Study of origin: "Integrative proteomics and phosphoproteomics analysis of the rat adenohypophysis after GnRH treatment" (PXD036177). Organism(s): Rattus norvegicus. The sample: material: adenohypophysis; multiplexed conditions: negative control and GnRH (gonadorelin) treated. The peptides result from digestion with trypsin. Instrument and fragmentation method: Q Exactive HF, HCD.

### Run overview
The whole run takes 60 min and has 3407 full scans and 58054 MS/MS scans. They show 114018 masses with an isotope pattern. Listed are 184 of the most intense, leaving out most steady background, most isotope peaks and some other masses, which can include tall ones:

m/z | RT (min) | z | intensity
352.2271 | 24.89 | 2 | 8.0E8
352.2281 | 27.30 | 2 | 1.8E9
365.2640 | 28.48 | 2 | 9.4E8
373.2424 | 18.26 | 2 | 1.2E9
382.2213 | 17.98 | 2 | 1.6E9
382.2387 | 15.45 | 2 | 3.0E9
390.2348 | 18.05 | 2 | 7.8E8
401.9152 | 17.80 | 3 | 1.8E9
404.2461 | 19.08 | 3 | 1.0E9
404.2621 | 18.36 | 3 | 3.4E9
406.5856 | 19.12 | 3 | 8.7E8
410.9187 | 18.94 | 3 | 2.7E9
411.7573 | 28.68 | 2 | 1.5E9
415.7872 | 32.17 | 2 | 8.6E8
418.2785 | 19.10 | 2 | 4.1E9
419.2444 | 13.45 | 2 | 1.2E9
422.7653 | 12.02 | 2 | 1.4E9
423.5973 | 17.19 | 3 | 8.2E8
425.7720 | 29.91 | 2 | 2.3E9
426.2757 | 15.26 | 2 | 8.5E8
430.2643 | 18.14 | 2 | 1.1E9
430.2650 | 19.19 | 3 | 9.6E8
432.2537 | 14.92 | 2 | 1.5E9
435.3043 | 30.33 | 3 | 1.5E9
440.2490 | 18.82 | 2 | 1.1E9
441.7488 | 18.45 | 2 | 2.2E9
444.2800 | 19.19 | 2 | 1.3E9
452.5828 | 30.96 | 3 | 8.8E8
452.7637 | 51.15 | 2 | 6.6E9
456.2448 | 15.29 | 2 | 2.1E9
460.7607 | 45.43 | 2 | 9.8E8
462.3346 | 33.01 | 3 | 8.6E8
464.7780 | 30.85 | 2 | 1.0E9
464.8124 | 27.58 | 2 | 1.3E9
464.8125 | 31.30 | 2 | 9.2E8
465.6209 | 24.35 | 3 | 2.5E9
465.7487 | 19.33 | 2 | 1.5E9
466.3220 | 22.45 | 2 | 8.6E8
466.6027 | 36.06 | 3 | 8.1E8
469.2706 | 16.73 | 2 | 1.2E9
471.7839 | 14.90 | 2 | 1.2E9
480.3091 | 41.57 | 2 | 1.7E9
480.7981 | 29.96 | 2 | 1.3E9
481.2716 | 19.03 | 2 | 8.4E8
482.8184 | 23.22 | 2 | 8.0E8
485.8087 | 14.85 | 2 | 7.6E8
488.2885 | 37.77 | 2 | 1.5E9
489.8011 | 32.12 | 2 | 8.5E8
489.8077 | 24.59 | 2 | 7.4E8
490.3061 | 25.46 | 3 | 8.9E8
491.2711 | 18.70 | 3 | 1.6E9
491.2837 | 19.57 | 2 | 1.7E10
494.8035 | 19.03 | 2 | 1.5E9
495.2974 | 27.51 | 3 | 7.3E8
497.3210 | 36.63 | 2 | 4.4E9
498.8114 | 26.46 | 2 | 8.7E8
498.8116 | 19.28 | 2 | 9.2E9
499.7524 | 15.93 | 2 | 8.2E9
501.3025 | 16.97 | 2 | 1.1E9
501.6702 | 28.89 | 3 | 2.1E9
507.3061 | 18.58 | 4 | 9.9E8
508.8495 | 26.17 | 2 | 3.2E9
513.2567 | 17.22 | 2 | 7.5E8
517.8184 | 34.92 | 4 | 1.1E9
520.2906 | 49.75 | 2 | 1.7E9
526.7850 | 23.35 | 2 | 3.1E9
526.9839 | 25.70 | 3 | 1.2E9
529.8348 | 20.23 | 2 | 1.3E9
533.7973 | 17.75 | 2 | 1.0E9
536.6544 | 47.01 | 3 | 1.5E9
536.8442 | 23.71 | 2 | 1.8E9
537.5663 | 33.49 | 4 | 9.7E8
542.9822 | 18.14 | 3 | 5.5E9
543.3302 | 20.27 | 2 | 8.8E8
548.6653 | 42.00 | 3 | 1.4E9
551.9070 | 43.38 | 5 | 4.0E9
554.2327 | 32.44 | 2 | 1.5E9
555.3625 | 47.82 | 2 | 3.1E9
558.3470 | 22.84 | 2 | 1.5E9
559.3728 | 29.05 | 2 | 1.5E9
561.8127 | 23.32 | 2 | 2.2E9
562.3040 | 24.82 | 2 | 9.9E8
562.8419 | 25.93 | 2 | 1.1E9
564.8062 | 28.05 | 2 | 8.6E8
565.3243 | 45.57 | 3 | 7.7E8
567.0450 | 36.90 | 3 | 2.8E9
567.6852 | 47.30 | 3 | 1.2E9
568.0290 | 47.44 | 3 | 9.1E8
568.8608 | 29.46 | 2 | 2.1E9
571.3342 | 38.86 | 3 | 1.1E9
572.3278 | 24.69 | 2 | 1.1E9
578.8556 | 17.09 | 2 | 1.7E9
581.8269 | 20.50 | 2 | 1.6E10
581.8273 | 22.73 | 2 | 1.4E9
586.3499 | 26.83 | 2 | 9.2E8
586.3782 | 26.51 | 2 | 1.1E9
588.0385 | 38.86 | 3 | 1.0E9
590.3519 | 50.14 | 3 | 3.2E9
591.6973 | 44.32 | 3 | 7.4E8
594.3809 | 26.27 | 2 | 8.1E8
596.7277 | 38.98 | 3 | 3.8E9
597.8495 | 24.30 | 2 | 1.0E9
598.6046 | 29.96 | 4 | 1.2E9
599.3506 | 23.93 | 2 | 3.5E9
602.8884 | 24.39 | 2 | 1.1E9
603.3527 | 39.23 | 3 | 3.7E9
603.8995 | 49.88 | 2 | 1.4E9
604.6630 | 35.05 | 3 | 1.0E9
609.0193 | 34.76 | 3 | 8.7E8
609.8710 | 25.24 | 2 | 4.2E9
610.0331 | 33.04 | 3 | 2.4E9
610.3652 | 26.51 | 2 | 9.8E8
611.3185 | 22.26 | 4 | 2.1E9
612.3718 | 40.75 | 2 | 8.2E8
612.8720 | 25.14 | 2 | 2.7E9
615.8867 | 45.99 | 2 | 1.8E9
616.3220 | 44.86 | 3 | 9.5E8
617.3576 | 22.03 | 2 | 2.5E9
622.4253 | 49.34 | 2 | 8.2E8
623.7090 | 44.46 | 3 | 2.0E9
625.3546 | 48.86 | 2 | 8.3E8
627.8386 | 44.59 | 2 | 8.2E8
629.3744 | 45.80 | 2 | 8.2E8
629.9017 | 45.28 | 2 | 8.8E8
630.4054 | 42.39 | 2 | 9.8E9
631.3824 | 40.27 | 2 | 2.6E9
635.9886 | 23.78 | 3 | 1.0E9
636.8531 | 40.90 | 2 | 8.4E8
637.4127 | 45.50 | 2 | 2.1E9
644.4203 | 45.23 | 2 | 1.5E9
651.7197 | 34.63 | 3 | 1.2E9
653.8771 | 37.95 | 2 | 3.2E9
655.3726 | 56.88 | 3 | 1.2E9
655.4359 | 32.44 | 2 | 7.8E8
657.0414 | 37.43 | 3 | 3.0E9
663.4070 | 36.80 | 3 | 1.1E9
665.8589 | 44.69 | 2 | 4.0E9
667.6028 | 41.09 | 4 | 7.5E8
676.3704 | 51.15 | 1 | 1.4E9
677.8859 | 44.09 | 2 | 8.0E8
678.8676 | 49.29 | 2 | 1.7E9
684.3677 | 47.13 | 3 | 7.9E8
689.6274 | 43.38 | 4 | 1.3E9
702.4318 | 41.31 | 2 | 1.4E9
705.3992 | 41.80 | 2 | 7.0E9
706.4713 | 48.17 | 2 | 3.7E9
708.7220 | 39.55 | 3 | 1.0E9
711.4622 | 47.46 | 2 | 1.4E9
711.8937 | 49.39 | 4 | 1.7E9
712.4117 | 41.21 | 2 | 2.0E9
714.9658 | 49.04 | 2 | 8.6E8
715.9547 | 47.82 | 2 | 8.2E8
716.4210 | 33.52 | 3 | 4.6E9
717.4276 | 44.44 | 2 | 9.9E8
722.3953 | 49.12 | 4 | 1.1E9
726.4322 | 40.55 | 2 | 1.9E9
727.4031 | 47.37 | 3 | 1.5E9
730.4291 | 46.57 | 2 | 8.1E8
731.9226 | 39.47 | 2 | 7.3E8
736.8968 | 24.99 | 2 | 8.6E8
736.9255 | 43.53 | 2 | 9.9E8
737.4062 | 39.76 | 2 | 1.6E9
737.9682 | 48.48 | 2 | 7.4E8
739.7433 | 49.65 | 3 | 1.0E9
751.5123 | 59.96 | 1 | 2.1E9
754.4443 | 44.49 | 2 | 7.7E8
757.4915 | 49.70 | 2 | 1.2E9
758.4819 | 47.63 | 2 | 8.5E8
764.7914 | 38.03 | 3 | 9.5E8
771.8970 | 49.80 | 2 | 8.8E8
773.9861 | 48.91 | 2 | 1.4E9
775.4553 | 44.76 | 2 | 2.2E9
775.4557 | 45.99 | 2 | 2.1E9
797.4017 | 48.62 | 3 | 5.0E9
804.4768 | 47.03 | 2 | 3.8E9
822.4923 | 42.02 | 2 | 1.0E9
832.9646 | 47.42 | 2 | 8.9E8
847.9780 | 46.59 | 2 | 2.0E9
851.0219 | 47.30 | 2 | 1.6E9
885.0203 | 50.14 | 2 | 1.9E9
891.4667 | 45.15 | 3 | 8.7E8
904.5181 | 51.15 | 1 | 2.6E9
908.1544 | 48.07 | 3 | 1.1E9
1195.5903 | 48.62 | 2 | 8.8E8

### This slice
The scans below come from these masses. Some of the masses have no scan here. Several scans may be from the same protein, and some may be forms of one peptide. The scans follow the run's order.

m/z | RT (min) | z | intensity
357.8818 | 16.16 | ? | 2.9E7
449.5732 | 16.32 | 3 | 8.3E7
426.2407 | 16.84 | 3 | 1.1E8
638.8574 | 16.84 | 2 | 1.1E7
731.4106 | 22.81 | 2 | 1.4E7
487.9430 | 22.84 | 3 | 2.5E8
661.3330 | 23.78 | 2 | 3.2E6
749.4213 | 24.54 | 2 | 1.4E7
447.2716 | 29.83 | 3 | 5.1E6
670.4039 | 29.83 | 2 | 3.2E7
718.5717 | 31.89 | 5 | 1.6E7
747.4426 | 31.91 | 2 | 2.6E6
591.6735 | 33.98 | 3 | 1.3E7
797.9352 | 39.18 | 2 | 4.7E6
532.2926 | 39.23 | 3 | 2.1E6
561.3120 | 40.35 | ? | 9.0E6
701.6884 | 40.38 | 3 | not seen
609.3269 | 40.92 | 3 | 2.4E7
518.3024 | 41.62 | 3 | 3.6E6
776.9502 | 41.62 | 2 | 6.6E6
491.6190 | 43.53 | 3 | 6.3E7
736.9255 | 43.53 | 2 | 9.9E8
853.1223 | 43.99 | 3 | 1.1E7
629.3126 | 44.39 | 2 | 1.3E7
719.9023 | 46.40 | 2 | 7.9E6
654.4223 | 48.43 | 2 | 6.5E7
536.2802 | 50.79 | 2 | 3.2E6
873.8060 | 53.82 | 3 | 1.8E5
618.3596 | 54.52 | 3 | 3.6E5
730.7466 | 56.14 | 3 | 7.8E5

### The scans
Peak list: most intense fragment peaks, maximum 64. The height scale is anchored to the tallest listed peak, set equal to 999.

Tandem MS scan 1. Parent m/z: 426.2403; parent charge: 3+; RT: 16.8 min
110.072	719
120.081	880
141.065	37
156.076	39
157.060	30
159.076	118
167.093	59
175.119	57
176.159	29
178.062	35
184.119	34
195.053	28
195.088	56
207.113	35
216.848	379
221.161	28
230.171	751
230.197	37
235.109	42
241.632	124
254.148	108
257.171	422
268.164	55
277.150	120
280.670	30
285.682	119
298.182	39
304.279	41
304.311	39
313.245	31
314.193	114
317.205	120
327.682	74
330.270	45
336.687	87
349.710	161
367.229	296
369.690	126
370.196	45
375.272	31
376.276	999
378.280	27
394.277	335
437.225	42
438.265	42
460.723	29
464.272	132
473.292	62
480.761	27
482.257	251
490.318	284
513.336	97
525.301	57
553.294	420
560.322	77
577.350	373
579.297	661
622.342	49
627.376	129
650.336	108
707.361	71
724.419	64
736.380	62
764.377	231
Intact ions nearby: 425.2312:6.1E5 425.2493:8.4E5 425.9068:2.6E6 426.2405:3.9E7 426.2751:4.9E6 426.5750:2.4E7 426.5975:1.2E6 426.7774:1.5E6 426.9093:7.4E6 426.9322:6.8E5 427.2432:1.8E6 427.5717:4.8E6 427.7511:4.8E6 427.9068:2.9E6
Possible identities: {"(tmt)-SFN(deam)AGGHK(tmt)": 0.99}
Protein: Non-selective voltage-gated ion channel VDAC2 (Vdac2, P81155)
Annotation: imm(H) at 110.072; imm(F) at 120.081; int GH-CO at 167.093; int GH at 195.088; cleaved tag at 230.171; y2^2 at 257.171; y3^2 at 285.682; y4^2 at 314.193; b1 at 317.205; y5^2 at 349.710; y1 at 376.276; b2 at 464.272; y7^2 at 480.761; y2 at 513.336; b3 at 579.297; a4 at 622.342; y4 at 627.376; b4 at 650.336; b5 at 707.361; a6 at 736.380; b6 at 764.377

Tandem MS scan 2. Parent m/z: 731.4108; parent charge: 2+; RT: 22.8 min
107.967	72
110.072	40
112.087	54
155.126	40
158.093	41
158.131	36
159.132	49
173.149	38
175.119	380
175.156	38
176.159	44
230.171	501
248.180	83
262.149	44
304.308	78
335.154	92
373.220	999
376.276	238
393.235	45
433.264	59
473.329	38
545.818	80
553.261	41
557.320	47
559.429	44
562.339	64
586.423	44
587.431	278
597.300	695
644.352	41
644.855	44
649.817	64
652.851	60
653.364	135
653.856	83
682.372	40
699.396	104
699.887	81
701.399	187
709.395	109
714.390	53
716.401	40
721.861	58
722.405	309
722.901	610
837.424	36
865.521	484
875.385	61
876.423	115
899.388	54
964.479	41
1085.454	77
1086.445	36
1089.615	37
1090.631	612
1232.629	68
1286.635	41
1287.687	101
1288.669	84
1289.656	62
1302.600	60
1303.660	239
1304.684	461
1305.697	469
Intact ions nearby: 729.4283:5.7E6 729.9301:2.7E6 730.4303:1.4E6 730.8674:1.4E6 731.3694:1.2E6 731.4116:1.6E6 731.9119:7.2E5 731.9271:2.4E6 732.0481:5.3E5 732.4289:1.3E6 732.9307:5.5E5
Possible identities: {"(tmt)-K(tmt)YDFTSSR": 0.98}
Protein: Very-long-chain enoyl-CoA reductase (Tecr, Q64232)
Annotation: imm(R-NH3) at 112.087; y1-NH3 at 158.093; y1 at 175.119; cleaved tag at 230.171; y2 at 262.149; b5^2 at 557.320; a1 at 559.429; b1 at 587.431; y5 at 597.300; b7^2 at 644.352; b7^2 M+1 at 644.855; p-H2O^2 at 722.405; p-NH3^2 at 722.901; b3 at 865.521; y7 at 875.385; b7 at 1287.687

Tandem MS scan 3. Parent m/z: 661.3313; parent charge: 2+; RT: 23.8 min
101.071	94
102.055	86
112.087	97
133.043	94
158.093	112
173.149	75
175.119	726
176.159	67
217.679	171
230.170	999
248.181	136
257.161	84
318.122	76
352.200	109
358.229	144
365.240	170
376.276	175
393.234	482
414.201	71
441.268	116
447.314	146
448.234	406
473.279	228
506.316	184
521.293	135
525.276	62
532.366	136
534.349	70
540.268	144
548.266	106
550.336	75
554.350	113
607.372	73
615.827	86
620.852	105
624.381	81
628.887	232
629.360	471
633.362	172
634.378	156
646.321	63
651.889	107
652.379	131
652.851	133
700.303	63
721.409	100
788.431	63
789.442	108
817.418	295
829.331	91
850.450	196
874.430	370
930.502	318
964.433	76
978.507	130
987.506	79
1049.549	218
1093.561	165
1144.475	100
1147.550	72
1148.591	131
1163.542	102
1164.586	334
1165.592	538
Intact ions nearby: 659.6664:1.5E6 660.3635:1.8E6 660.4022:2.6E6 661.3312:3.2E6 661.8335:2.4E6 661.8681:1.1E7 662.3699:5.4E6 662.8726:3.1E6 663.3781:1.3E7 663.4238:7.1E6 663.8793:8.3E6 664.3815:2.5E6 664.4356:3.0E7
Possible identities: {"(tmt)-QC(cam)QLDLC(cam)R": 0.99}
Protein: Zinc finger CCCH type containing 7 A (Zc3h7a, D3ZP12)
Annotation: imm(Q) at 101.071; imm(R-NH3) at 112.087; imm(C(cam)) at 133.043; y1-NH3 at 158.093; y1 at 175.119; cleaved tag at 230.170; y2-NH3 at 318.122; b1 at 358.229; y3 at 448.234; b3 at 646.321; b5 at 874.430; y7 at 964.433; b6 at 987.506; b7 at 1147.550
Likely co-fragmented peptide: (tmt)-YIGASEQAVR (2+), giving b2 at 506.316; b4 at 634.378; b5 at 721.409; y8 at 817.418; b6 at 850.450; y9 at 930.502; b7 at 978.507; b8 at 1049.549

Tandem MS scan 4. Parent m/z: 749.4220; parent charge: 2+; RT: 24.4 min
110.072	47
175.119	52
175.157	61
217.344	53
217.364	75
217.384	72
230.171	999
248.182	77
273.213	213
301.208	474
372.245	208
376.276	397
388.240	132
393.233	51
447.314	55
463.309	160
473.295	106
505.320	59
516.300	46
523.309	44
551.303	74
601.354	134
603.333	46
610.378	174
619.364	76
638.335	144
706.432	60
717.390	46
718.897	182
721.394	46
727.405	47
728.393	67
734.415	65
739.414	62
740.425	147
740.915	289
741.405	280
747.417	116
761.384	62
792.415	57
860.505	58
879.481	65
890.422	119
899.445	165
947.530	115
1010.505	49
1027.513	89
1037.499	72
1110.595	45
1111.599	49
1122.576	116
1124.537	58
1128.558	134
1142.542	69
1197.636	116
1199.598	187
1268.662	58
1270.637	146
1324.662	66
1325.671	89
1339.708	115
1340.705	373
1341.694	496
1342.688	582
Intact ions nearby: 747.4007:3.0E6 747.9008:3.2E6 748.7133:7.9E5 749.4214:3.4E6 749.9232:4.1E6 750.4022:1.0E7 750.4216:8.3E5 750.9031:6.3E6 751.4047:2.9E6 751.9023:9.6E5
Possible identities: {"(tmt)-ASYSIQNEK(tmt)": 0.99}
Protein: Phospholipid scramblase (Plscr4, A0ABK0M2G4)
Annotation: cleaved tag at 230.171; a1 at 273.213; b1 at 301.208; y1 at 376.276; b2 at 388.240; y2 at 505.320; a3 at 523.309; b3 at 551.303; y3-H2O at 601.354; y3 at 619.364; b4 at 638.335; p-NH3^2 at 740.915; y4 at 747.417; y5 at 860.505; b6 at 879.481; y6 at 947.530; y7 at 1110.595; y7 M+1 at 1111.599; b8 at 1122.576; y8 at 1197.636
Likely co-fragmented peptide: (tmt)-AATQC(cam)EFSK(tmt) (2+), giving b2 at 372.245; y2 at 463.309; b3 at 473.295; y3 at 610.378; b5 at 761.384; b6 at 890.422; y5 at 899.445; y6 at 1027.513; b7 at 1037.499; y7 at 1128.558; y8 at 1199.598

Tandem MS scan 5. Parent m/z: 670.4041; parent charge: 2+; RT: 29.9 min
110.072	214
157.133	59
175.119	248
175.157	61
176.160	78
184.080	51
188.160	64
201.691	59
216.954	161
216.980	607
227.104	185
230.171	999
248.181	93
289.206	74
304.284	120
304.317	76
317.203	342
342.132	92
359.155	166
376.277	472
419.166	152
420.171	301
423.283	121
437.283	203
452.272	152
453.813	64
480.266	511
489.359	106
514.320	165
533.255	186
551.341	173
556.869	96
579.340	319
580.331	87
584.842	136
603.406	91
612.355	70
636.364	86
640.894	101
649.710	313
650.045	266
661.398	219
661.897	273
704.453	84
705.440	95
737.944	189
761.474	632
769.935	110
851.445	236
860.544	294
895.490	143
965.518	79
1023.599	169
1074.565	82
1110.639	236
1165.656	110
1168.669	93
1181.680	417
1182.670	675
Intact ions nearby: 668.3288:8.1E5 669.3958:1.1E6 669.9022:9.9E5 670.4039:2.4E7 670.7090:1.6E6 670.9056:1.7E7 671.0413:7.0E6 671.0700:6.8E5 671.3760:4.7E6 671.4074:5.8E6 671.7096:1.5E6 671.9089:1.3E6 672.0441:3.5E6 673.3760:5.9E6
Possible identities: {"(tmt)-SYVGTNLK(tmt)": 0.99}
Protein: Golgi brefeldin A resistant guanine nucleotide exchange factor 1 (Gbf1, F1M8X9)
Annotation: cleaved tag at 230.171; a1 at 289.206; b1 at 317.203; y1 at 376.277; a2 at 452.272; b2 at 480.266; y2 at 489.359; a3 at 551.341; b3 at 579.340; y3 at 603.406; b4 at 636.364; p-H2O^2 at 661.398; p-NH3^2 at 661.897; y4 at 704.453; y5 at 761.474; b6 at 851.445; y6 at 860.544; y7 at 1023.599

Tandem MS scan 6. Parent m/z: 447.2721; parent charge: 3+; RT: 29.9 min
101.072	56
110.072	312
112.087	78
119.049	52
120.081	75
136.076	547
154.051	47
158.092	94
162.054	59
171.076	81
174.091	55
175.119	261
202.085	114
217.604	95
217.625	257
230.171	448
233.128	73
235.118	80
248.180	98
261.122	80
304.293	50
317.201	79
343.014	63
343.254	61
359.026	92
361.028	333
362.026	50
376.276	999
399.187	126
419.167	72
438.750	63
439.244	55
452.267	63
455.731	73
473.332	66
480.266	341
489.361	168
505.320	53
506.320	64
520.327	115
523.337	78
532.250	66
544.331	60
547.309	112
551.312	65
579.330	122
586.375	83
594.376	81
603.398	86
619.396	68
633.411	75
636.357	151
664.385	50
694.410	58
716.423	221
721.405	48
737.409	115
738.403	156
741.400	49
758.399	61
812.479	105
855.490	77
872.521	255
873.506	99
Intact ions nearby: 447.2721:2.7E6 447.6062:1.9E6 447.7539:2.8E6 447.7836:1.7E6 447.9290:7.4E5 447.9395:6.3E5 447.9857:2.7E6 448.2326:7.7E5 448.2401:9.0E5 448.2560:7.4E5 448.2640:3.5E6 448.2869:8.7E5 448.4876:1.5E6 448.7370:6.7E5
Same neutral mass as scan 5, at another charge and at about the same time. The peaks in common include scan 5's b1, b2, b3, b4, y1, y2 and y3.
Possible identities: {"(tmt)-SYVGTNLK(tmt)": 0.99}
Protein: Golgi brefeldin A resistant guanine nucleotide exchange factor 1 (Gbf1, F1M8X9)
Annotation: imm(Y) at 136.076; cleaved tag at 230.171; b1 at 317.201; y1 at 376.276; a2 at 452.267; b2 at 480.266; y2 at 489.361; b3 at 579.330; y3-NH3 at 586.375; y3 at 603.398; b4 at 636.357; b5 at 737.409

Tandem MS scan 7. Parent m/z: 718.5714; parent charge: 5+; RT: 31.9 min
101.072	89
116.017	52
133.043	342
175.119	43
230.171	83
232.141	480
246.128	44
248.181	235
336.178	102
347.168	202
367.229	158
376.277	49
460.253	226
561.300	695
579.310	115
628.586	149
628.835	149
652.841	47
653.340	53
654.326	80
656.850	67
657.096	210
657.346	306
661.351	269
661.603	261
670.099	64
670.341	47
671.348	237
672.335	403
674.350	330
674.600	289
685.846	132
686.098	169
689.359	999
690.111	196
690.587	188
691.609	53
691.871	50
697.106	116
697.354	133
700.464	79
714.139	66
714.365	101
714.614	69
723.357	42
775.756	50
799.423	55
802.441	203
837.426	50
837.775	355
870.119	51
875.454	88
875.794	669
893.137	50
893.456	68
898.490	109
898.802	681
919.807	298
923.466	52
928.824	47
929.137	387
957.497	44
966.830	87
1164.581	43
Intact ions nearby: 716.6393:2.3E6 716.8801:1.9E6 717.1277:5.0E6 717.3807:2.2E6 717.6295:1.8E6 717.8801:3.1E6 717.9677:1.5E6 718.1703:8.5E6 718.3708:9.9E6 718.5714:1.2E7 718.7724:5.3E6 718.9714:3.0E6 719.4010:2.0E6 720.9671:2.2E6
Possible identities: no peptide assigned

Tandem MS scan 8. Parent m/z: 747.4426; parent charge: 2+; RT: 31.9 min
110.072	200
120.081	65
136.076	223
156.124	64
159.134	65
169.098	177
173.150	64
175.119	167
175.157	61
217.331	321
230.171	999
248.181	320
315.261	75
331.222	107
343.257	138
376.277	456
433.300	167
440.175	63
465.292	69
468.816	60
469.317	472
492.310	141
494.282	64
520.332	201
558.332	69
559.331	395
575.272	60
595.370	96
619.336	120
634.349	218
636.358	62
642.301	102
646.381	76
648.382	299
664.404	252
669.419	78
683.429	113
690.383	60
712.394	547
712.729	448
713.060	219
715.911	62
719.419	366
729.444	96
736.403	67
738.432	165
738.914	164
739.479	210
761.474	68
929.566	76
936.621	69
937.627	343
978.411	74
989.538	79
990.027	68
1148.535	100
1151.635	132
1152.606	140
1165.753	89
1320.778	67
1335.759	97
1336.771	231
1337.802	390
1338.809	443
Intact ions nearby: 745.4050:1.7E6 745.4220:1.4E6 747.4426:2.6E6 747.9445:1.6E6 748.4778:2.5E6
Possible identities: {"(tmt)-ISC(cam)QTSIVK(tmt)": 0.45, "(tmt)-LTMAK(tmt)C(cam)RR": 0.10, "something else": 0.45}
The fragments do not clearly separate these candidates.
Protein: Glycosylated integral membrane protein 1 (Ginm1, D3ZJB2), if the peptide is right
Annotation (first sequence): cleaved tag at 230.171; a1 at 315.261; b1 at 343.257; y1 at 376.277; p-H2O^2 at 738.432; p-NH3^2 at 738.914; y8 at 1151.635

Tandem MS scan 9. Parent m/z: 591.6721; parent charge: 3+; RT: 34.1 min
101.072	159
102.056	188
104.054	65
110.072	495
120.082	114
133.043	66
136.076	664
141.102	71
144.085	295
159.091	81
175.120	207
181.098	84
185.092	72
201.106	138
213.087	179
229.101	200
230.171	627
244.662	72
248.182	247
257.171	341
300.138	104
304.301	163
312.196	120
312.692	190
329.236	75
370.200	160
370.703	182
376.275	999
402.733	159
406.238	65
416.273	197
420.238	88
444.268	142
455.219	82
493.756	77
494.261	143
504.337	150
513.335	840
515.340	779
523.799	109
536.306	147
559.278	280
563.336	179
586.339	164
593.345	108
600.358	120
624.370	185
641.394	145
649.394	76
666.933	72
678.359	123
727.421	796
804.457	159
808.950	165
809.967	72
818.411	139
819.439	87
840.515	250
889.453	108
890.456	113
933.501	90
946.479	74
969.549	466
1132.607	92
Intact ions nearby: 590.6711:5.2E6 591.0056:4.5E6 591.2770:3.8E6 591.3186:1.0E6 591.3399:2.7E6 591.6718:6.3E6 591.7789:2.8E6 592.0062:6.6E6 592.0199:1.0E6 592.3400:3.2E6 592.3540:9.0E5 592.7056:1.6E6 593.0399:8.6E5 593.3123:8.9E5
Possible identities: {"(tmt)-SVVPDLEYQHK(tmt)": 0.99}
Protein: HEPACAM family member 2 (Hepacam2, B5DEN8)
Annotation: imm(Q) at 101.072; imm(E) at 102.056; imm(H) at 110.072; imm(Y) at 136.076; int PD-CO at 185.092; int PD at 213.087; cleaved tag at 230.171; y2^2 at 257.171; y1 at 376.275; y4^2 at 402.733; b2 at 416.273; y2 at 513.335; b3 at 515.340; y6^2 at 523.799; y3-NH3 at 624.370; y3 at 641.394; b5 at 727.421; y4 at 804.457; y5 at 933.501; b7 at 969.549; b8 at 1132.607

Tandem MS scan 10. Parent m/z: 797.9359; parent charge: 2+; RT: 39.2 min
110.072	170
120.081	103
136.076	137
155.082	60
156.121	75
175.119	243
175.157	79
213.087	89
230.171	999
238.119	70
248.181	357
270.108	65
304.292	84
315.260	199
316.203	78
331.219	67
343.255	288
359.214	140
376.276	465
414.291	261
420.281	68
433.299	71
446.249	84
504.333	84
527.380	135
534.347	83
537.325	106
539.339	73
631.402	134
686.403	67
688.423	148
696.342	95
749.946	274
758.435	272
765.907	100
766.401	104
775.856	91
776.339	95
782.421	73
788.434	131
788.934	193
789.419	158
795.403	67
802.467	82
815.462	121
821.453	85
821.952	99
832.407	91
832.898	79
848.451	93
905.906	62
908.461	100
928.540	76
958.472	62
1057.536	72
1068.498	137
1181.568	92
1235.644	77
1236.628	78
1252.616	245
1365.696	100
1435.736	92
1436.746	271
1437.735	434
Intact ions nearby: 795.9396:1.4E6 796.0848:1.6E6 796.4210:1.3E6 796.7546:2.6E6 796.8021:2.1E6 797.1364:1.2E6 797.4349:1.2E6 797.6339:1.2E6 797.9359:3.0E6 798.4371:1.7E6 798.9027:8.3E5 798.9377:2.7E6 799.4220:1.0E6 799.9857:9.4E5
Possible identities: {"(tmt)-IAIC(cam)GAISQYNR": 0.99}
Protein: Prostaglandin reductase 1 (Ptgr1, P97584)
Annotation: imm(Y) at 136.076; y1 at 175.119; cleaved tag at 230.171; a1 at 315.260; b1 at 343.255; b2 at 414.291; b3 at 527.380; p-H2O^2 at 788.934; p-NH3^2 at 789.419; b6 at 815.462; y8 at 908.461; b7 at 928.540; y9 at 1068.498; y10 at 1181.568; y11 at 1252.616

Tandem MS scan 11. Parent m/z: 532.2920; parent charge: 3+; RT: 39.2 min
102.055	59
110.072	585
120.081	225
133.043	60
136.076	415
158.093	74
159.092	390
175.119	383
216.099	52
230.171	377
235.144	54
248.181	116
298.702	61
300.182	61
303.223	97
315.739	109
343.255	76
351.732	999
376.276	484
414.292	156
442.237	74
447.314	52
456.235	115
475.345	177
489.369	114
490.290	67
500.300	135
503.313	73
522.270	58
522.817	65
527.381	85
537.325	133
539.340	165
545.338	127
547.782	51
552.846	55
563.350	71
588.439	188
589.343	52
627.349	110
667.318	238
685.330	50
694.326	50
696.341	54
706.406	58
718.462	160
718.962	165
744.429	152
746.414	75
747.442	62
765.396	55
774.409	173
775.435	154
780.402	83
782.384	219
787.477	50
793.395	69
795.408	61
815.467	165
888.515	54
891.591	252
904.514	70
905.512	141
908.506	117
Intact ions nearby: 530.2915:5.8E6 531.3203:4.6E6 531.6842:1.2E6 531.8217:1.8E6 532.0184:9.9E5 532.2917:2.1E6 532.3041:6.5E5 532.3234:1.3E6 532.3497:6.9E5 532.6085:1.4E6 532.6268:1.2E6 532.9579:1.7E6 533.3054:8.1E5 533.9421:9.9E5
Same neutral mass as scan 10, in a different charge state and at about the same time. Shared peaks include that scan's b1, b2, b3, b6 and y1.
Possible identities: {"(tmt)-IAIC(cam)GAISQYNR": 0.99}
Protein: Prostaglandin reductase 1 (Ptgr1, P97584)
Annotation: imm(C(cam)) at 133.043; imm(Y) at 136.076; y1-NH3 at 158.093; y1 at 175.119; cleaved tag at 230.171; b1 at 343.255; b2 at 414.292; b3 at 527.381; y5 at 667.318; b5 at 744.429; y6 at 780.402; a6 at 787.477; b6 at 815.467

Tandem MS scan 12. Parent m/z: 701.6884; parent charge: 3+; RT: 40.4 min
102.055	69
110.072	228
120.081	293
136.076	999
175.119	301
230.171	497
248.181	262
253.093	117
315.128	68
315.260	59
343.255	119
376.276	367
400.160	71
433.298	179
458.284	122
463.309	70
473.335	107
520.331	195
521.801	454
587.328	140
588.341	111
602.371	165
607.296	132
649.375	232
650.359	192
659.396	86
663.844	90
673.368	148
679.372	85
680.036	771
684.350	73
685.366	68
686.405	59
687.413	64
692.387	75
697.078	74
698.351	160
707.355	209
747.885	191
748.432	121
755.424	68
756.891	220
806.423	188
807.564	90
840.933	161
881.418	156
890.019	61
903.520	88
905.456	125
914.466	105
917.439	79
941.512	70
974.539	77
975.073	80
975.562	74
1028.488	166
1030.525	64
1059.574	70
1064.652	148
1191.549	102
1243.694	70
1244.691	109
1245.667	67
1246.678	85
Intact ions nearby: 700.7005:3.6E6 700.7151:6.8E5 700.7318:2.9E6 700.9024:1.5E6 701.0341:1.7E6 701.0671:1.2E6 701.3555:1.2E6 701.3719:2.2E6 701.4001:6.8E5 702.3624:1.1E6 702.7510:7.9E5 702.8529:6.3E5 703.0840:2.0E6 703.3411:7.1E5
Possible identities: unassigned

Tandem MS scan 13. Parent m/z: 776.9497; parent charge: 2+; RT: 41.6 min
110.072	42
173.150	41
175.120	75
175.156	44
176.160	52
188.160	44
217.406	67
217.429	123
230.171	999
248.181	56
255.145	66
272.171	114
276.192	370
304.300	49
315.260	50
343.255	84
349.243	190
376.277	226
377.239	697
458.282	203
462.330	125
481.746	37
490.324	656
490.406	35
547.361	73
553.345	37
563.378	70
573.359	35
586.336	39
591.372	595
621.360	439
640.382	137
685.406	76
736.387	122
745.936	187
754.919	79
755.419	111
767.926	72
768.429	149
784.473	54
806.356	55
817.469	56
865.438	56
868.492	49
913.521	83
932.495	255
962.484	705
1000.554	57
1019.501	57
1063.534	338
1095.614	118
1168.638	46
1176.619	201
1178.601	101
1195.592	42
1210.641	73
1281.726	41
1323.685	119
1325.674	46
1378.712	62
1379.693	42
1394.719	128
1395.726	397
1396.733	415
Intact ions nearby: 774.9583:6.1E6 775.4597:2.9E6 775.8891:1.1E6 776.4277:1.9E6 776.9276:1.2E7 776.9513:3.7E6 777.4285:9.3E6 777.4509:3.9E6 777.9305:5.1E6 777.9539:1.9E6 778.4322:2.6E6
Possible identities: {"(tmt)-LDQVVESPAIPR": 0.99}
Protein: Ankyrin 1 (Ank1, A0A8I5ZJ94)
Annotation: y1 at 175.120; cleaved tag at 230.171; y2-NH3 at 255.145; y2 at 272.171; a1 at 315.260; b1 at 343.255; b2 at 458.282; y5 at 553.345; b3 at 586.336; y6 at 640.382; b4 at 685.406; p-NH3^2 at 768.429; b5 at 784.473; y8 at 868.492; b6 at 913.521; b7 at 1000.554; y10 at 1095.614; b9 at 1168.638; y11 at 1210.641; b10 at 1281.726
Likely co-fragmented peptide: (tmt)-FITPEDMNK(tmt) (2+), giving y1 at 376.277; b2 at 490.324; b3 at 591.372; y3 at 621.360; y4 at 736.387; b5 at 817.469; b6 at 932.495; y6 at 962.484; b7 at 1063.534; y8 at 1176.619

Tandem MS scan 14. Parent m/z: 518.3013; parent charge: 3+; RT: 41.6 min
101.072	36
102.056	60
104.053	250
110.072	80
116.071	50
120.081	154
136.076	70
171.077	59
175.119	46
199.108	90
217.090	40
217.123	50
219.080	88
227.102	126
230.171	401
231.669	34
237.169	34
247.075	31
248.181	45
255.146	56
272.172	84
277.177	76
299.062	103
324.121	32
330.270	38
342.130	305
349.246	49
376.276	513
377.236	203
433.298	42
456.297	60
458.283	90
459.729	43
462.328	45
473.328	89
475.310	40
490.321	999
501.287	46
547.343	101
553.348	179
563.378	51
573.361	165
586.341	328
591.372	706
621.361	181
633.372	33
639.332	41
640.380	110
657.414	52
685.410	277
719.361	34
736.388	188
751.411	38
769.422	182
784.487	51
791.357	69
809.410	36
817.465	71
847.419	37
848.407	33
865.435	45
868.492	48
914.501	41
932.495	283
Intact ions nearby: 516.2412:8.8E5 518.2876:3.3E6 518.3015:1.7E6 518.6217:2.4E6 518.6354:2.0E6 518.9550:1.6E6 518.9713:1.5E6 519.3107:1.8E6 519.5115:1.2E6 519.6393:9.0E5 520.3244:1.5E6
Same neutral mass as scan 13, in a different charge state and at about the same time. Shared peaks include scan 13's b2, b3, b4, y1, y2, y5, y6 and y8.
Possible identities: {"(tmt)-LDQVVESPAIPR": 0.99}
Protein: Ankyrin 1 (Ank1, A0A8I5ZJ94)
Annotation: imm(Q) at 101.072; imm(E) at 102.056; y1 at 175.119; cleaved tag at 230.171; y2-NH3 at 255.146; y2 at 272.172; y5^2 at 277.177; y4 at 456.297; b2 at 458.283; y5 at 553.348; b3 at 586.341; y6 at 640.380; a4 at 657.414; b4 at 685.410; y7-H2O at 751.411; y7 at 769.422; y8 at 868.492
Likely co-fragmented peptide: (tmt)-FITPEDMNK(tmt) (3+), giving y1 at 376.276; b2 at 490.321; b3 at 591.372; y3 at 621.361; y4 at 736.388; b5 at 817.465; y5 at 865.435; b6 at 932.495

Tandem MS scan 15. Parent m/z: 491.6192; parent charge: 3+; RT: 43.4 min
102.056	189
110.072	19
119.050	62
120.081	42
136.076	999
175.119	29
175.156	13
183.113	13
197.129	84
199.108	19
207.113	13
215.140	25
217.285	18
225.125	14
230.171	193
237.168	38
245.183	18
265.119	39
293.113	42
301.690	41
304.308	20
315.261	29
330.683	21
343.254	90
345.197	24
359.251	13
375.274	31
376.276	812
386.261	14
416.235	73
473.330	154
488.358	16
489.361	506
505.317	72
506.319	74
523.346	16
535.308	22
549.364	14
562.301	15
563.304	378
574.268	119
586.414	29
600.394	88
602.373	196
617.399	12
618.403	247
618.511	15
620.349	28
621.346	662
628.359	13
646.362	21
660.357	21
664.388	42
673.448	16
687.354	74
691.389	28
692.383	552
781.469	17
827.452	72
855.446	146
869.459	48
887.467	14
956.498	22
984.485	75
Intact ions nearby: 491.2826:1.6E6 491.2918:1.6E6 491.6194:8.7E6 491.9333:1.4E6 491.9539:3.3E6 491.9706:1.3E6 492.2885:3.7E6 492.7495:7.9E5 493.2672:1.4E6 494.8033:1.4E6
Possible identities: {"(tmt)-LYDAYELK(tmt)": 0.99}
Protein: Annexin A5 (Anxa5, P14668)
Annotation: imm(E) at 102.056; imm(Y) at 136.076; cleaved tag at 230.171; y2^2 at 245.183; int YE-CO at 265.119; int YE at 293.113; a1 at 315.261; b1 at 343.254; y1-NH3 at 359.251; y1 at 376.276; y2 at 489.361; b2 at 506.319; y3-H2O at 600.394; y3 at 618.403; b3 at 621.346; a4 at 664.388; b4 at 692.383; y4 at 781.469; a5 at 827.452; b5 at 855.446; a6 at 956.498; b6 at 984.485

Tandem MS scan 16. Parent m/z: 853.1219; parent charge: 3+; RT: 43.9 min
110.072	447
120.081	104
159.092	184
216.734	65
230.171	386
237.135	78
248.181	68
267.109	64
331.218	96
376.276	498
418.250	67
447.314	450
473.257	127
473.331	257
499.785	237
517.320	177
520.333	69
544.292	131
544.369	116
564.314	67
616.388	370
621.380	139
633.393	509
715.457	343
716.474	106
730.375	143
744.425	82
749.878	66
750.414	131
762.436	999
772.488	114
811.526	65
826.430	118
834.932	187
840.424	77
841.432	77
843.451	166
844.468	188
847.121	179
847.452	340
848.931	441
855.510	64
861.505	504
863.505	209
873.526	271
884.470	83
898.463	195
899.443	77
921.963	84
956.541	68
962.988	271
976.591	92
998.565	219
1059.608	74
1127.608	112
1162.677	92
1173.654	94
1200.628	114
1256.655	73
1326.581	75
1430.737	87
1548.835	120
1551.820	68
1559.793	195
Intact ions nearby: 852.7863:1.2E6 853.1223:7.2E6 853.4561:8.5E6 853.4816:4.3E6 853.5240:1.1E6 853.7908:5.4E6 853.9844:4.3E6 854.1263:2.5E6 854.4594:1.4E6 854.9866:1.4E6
Possible identities: {"(tmt)-TSVVVGTWNQEEHVEWAK(tmt)": 0.99}
Protein: Endoplasmic reticulum lectin (Erlec1, A6JQD3)
Annotation: imm(H) at 110.072; imm(W) at 159.092; cleaved tag at 230.171; int HV at 237.135; int EH at 267.109; b1 at 331.218; y1 at 376.276; b2 at 418.250; y2 at 447.314; y6^2 at 499.785; b3 at 517.320; b4 at 616.388; y3 at 633.393; b5 at 715.457; y4-H2O at 744.425; y10^2 at 749.878; y4 at 762.436; b13-NH3^2 at 840.424; p-H2O^3 at 847.121; p-NH3^3 at 847.452; b13^2 at 848.931; b7-H2O at 855.510; y5 at 861.505; b7 at 873.526; b14^2 at 898.463; y13^2 at 921.963; b15^2 at 962.988; y6 at 998.565; b8 at 1059.608; y7 at 1127.608; b9 at 1173.654; y8 at 1256.655; b12 at 1559.793

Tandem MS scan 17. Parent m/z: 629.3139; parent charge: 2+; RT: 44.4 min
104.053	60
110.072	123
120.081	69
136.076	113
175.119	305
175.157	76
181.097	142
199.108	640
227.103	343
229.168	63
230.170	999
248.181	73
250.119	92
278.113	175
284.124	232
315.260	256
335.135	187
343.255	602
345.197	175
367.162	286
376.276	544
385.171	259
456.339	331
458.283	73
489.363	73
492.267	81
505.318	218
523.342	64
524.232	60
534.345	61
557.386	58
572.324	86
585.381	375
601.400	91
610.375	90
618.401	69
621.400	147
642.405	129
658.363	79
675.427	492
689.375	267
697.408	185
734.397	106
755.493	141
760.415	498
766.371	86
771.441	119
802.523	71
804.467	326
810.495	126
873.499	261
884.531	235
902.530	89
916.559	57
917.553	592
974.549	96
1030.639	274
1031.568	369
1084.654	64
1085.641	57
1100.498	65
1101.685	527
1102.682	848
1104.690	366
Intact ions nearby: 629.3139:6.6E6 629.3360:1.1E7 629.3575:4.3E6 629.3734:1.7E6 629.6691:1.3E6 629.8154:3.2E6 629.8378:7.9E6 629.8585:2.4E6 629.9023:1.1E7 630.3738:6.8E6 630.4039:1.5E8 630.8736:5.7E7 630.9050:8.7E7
Possible identities: {"(tmt)-FDIEMSMR": 0.90}
Protein: Neurolysin, mitochondrial (Nln, P42676)
Annotation: imm(M) at 104.053; imm(F) at 120.081; y1 at 175.119; cleaved tag at 230.170; b2 at 492.267; y4 at 524.232; b4 at 734.397; y6 at 766.371

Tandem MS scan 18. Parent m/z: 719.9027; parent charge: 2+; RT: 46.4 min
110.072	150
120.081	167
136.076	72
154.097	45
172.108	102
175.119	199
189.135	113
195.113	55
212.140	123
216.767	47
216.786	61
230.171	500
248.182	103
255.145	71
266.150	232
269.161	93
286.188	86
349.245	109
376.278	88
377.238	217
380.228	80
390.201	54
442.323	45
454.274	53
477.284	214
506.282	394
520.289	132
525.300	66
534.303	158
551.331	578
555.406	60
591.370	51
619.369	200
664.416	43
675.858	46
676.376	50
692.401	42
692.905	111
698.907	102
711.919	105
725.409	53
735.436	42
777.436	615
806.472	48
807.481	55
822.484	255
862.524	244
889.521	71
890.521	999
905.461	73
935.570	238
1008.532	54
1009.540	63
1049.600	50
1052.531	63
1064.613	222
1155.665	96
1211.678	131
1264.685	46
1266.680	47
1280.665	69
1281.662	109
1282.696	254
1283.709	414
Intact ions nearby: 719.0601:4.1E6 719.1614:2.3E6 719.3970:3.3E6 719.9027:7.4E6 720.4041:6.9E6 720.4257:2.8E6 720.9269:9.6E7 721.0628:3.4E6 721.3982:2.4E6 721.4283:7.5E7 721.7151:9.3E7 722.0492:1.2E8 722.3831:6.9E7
Possible identities: {"(tmt)-C(cam)VESLSFIVR": 0.90}
Protein: Golgi brefeldin A resistant guanine nucleotide exchange factor 1 (Gbf1, F1M8X9)
Annotation: imm(F) at 120.081; y1 at 175.119; cleaved tag at 230.171; b1 at 390.201; y9^2 at 525.300; b6 at 905.461; y9 at 1049.600; b7 at 1052.531; b9 at 1264.685

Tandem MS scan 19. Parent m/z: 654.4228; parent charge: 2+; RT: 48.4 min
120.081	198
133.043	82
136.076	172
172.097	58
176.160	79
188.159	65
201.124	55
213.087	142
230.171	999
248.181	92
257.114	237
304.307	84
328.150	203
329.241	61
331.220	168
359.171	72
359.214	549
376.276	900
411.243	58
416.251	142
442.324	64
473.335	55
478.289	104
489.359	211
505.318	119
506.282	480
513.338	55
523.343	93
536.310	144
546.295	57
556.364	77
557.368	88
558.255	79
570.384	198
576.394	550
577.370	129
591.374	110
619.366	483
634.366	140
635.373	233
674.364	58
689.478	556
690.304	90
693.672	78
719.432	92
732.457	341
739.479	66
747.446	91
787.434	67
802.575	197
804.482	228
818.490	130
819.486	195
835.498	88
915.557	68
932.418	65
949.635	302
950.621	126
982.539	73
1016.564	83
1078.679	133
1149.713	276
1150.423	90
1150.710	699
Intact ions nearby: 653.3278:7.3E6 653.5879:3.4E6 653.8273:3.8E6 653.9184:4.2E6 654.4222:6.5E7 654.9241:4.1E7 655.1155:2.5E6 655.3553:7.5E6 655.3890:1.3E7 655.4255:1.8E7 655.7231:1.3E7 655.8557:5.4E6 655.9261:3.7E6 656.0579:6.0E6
Possible identities: {"(tmt)-EFILSLK(tmt)": 0.99}
Protein: Neurolysin, mitochondrial (Nln, P42676)
Annotation: imm(F) at 120.081; int LS at 201.124; cleaved tag at 230.171; a1 at 331.220; b1 at 359.214; y1 at 376.276; a2 at 478.289; y2 at 489.359; b2 at 506.282; y3 at 576.394; a3 at 591.374; b3 at 619.366; y4 at 689.478; b4 at 732.457; b5 at 819.486; y6 at 949.635

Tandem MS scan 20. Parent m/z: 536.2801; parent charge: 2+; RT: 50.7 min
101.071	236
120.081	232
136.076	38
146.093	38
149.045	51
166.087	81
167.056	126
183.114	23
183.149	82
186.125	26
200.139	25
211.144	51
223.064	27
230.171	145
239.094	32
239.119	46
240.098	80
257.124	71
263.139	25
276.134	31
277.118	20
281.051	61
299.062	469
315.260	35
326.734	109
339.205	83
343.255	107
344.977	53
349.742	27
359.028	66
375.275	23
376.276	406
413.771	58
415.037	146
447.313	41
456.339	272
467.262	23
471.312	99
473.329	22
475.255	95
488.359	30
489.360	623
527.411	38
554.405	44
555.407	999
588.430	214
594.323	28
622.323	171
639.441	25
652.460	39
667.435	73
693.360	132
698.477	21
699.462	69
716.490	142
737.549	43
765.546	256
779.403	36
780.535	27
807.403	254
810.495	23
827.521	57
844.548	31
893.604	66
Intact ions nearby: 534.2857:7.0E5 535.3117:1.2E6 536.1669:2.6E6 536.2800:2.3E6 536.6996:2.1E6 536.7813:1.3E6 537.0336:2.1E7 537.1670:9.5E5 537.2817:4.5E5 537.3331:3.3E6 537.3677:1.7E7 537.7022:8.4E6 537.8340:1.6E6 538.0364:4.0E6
Possible identities: {"(tmt)-MNFANVF": 0.55, "something else": 0.45}
Protein: Isoform 2 of Mitogen-activated protein kinase 14 (Mapk14, P70618-2) (or a close relative), if the peptide is right
Annotation: imm(F) at 120.081; y1 at 166.087; cleaved tag at 230.171; b2 at 475.255; a3 at 594.323; b3 at 622.323; b4 at 693.360; a5 at 779.403; b5 at 807.403

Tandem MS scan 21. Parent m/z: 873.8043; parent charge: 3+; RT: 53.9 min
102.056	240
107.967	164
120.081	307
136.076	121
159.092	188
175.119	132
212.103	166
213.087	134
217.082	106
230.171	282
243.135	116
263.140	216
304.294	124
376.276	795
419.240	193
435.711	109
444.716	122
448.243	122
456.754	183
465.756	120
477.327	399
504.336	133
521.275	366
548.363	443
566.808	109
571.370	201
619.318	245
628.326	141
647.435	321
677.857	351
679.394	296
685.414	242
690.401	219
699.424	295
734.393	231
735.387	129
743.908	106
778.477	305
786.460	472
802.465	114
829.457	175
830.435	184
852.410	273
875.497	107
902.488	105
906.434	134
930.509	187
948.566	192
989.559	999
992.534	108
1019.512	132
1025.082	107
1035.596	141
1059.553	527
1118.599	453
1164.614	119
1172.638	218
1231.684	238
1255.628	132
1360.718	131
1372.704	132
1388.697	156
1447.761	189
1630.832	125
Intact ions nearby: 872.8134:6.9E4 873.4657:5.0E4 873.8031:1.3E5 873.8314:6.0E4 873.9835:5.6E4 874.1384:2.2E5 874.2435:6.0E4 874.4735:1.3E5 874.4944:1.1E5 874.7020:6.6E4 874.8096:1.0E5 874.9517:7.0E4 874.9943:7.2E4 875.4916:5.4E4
Possible identities: {"(tmt)-EVLNSGTELSEIEPNVFLRPF": 0.99}
Protein: Golgi brefeldin A resistant guanine nucleotide exchange factor 1 (Gbf1, F1M8X9)
Annotation: imm(E) at 102.056; imm(F) at 120.081; cleaved tag at 230.171; y2 at 263.140; y3 at 419.240; b3 at 571.370; y5 at 679.394; b4 at 685.414; b6 at 829.457; b7 at 930.509; y8 at 989.559; b8 at 1059.553; y9 at 1118.599; b9 at 1172.638; y10 at 1231.684; y11 at 1360.718; b11 at 1388.697; y12 at 1447.761; b13 at 1630.832

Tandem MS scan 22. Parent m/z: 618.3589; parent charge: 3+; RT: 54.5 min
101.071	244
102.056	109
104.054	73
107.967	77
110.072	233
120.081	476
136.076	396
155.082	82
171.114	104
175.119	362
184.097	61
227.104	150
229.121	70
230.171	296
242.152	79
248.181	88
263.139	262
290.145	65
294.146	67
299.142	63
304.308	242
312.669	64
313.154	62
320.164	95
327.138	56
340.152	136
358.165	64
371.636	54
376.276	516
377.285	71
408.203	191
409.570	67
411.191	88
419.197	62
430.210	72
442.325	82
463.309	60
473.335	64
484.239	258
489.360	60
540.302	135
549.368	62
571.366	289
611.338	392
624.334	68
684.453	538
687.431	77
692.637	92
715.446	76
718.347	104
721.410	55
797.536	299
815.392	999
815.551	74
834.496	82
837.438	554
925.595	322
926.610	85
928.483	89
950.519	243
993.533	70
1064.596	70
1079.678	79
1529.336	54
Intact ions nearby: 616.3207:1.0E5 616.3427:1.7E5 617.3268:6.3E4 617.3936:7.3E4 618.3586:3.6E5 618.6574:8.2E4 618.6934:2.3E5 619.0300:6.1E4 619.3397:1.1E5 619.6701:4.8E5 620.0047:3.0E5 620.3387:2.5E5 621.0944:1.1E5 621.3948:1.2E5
Possible identities: {"(tmt)-LVELLQLPGLEEDR": 0.99}
Protein: Signal recognition particle subunit SRP68 (Srp68, A0A8I6G2B2)
Annotation: imm(Q) at 101.071; imm(E) at 102.056; y1 at 175.119; cleaved tag at 230.171; y2 at 290.145; y7^2 at 408.203; y3 at 419.197; b2 at 442.325; b3 at 571.366; b4 at 684.453; y6 at 718.347; b5 at 797.536; y7 at 815.392; b6 at 925.595; y8 at 928.483

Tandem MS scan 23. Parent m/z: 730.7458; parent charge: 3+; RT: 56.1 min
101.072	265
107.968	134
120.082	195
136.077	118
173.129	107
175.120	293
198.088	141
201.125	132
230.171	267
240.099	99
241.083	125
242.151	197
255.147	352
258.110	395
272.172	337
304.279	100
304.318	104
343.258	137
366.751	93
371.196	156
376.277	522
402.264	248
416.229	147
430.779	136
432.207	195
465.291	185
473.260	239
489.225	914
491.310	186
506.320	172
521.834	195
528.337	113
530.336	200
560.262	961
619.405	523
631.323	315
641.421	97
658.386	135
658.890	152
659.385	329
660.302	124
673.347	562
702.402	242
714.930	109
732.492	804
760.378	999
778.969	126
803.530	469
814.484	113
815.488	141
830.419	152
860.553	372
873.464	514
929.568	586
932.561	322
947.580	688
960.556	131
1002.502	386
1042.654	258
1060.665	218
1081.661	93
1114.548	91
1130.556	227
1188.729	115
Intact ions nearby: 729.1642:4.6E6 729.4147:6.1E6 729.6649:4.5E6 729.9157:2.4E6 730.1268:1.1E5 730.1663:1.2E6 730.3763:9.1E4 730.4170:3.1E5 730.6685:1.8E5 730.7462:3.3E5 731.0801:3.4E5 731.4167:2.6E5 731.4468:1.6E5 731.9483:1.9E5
Possible identities: {"(tmt)-LYLLAGSLQELSLAGC(cam)PR": 0.99}
Protein: Distal membrane-arm assembly complex protein 2 (Dmac2, Q5I0I4)
Annotation: imm(Q) at 101.072; imm(Y) at 136.077; int SL-CO at 173.129; y1 at 175.120; int SL at 201.125; cleaved tag at 230.171; int QE-H2O at 240.099; int LQ at 242.151; y2-NH3 at 255.147; int QE at 258.110; y2 at 272.172; b1 at 343.258; int LQE at 371.196; y3 at 432.207; y4 at 489.225; b2 at 506.320; y5 at 560.262; b3 at 619.405; y6 at 673.347; b4 at 732.492; y7 at 760.378; b5 at 803.530; b6 at 860.553; y8 at 873.464; b7-H2O at 929.568; b7 at 947.580; y9 at 1002.502; b8-H2O at 1042.654; b8 at 1060.665; y10 at 1130.556; b9 at 1188.729

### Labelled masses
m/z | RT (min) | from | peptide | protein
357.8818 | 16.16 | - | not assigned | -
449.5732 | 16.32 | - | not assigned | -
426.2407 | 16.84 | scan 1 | (tmt)-SFN(deam)AGGHK(tmt) | Vdac2
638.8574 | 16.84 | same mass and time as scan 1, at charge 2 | (tmt)-SFN(deam)AGGHK(tmt) | Vdac2
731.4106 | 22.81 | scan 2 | (tmt)-K(tmt)YDFTSSR | Tecr
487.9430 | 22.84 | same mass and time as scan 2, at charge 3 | (tmt)-K(tmt)YDFTSSR | Tecr
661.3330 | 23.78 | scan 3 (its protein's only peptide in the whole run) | (tmt)-QC(cam)QLDLC(cam)R | Zc3h7a (rests on one peptide)
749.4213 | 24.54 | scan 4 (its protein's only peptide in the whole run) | (tmt)-ASYSIQNEK(tmt) | Plscr4 (rests on one peptide)
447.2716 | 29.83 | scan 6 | (tmt)-SYVGTNLK(tmt) | Gbf1
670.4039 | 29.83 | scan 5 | (tmt)-SYVGTNLK(tmt) | Gbf1
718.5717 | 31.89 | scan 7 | not assigned | -
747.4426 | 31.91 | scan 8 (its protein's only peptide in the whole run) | (tmt)-ISC(cam)QTSIVK(tmt) (only a guess) | Ginm1, if the peptide is right (rests on one peptide)
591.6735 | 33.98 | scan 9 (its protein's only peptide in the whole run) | (tmt)-SVVPDLEYQHK(tmt) | Hepacam2 (rests on one peptide)
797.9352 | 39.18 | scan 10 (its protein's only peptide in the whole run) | (tmt)-IAIC(cam)GAISQYNR | Ptgr1 (rests on one peptide)
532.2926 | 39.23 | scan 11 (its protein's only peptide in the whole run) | (tmt)-IAIC(cam)GAISQYNR | Ptgr1 (rests on one peptide)
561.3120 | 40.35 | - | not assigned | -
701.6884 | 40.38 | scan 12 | not assigned | -
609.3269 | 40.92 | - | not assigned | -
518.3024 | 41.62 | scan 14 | (tmt)-LDQVVESPAIPR | Ank1
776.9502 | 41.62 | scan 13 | (tmt)-LDQVVESPAIPR | Ank1
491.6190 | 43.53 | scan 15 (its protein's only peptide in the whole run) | (tmt)-LYDAYELK(tmt) | Anxa5 (rests on one peptide)
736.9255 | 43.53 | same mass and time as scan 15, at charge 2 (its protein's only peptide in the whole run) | (tmt)-LYDAYELK(tmt) | Anxa5 (rests on one peptide)
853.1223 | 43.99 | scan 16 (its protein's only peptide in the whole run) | (tmt)-TSVVVGTWNQEEHVEWAK(tmt) | Erlec1 (rests on one peptide)
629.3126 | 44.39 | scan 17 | (tmt)-FDIEMSMR | Nln
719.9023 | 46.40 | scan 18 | (tmt)-C(cam)VESLSFIVR | Gbf1
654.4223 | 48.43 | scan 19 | (tmt)-EFILSLK(tmt) | Nln
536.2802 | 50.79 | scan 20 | (tmt)-MNFANVF (uncertain) | Mapk14 (or a close relative), if the peptide is right
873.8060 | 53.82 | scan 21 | (tmt)-EVLNSGTELSEIEPNVFLRPF | Gbf1
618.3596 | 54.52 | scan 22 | (tmt)-LVELLQLPGLEEDR | Srp68
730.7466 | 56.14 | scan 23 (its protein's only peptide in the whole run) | (tmt)-LYLLAGSLQELSLAGC(cam)PR | Dmac2 (rests on one peptide)

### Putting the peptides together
- Scans 5, 6, 18 and 21: 3 peptides of Golgi brefeldin A resistant guanine nucleotide exchange factor 1 (Gbf1, F1M8X9). These scans cover residues 48-68, 205-212 and 1395-1404 of its 1862 residues.
- Scans 17 and 19: 2 peptides of Neurolysin, mitochondrial (Nln, P42676). These scans cover residues 132-139 and 335-341 of its 704 residues.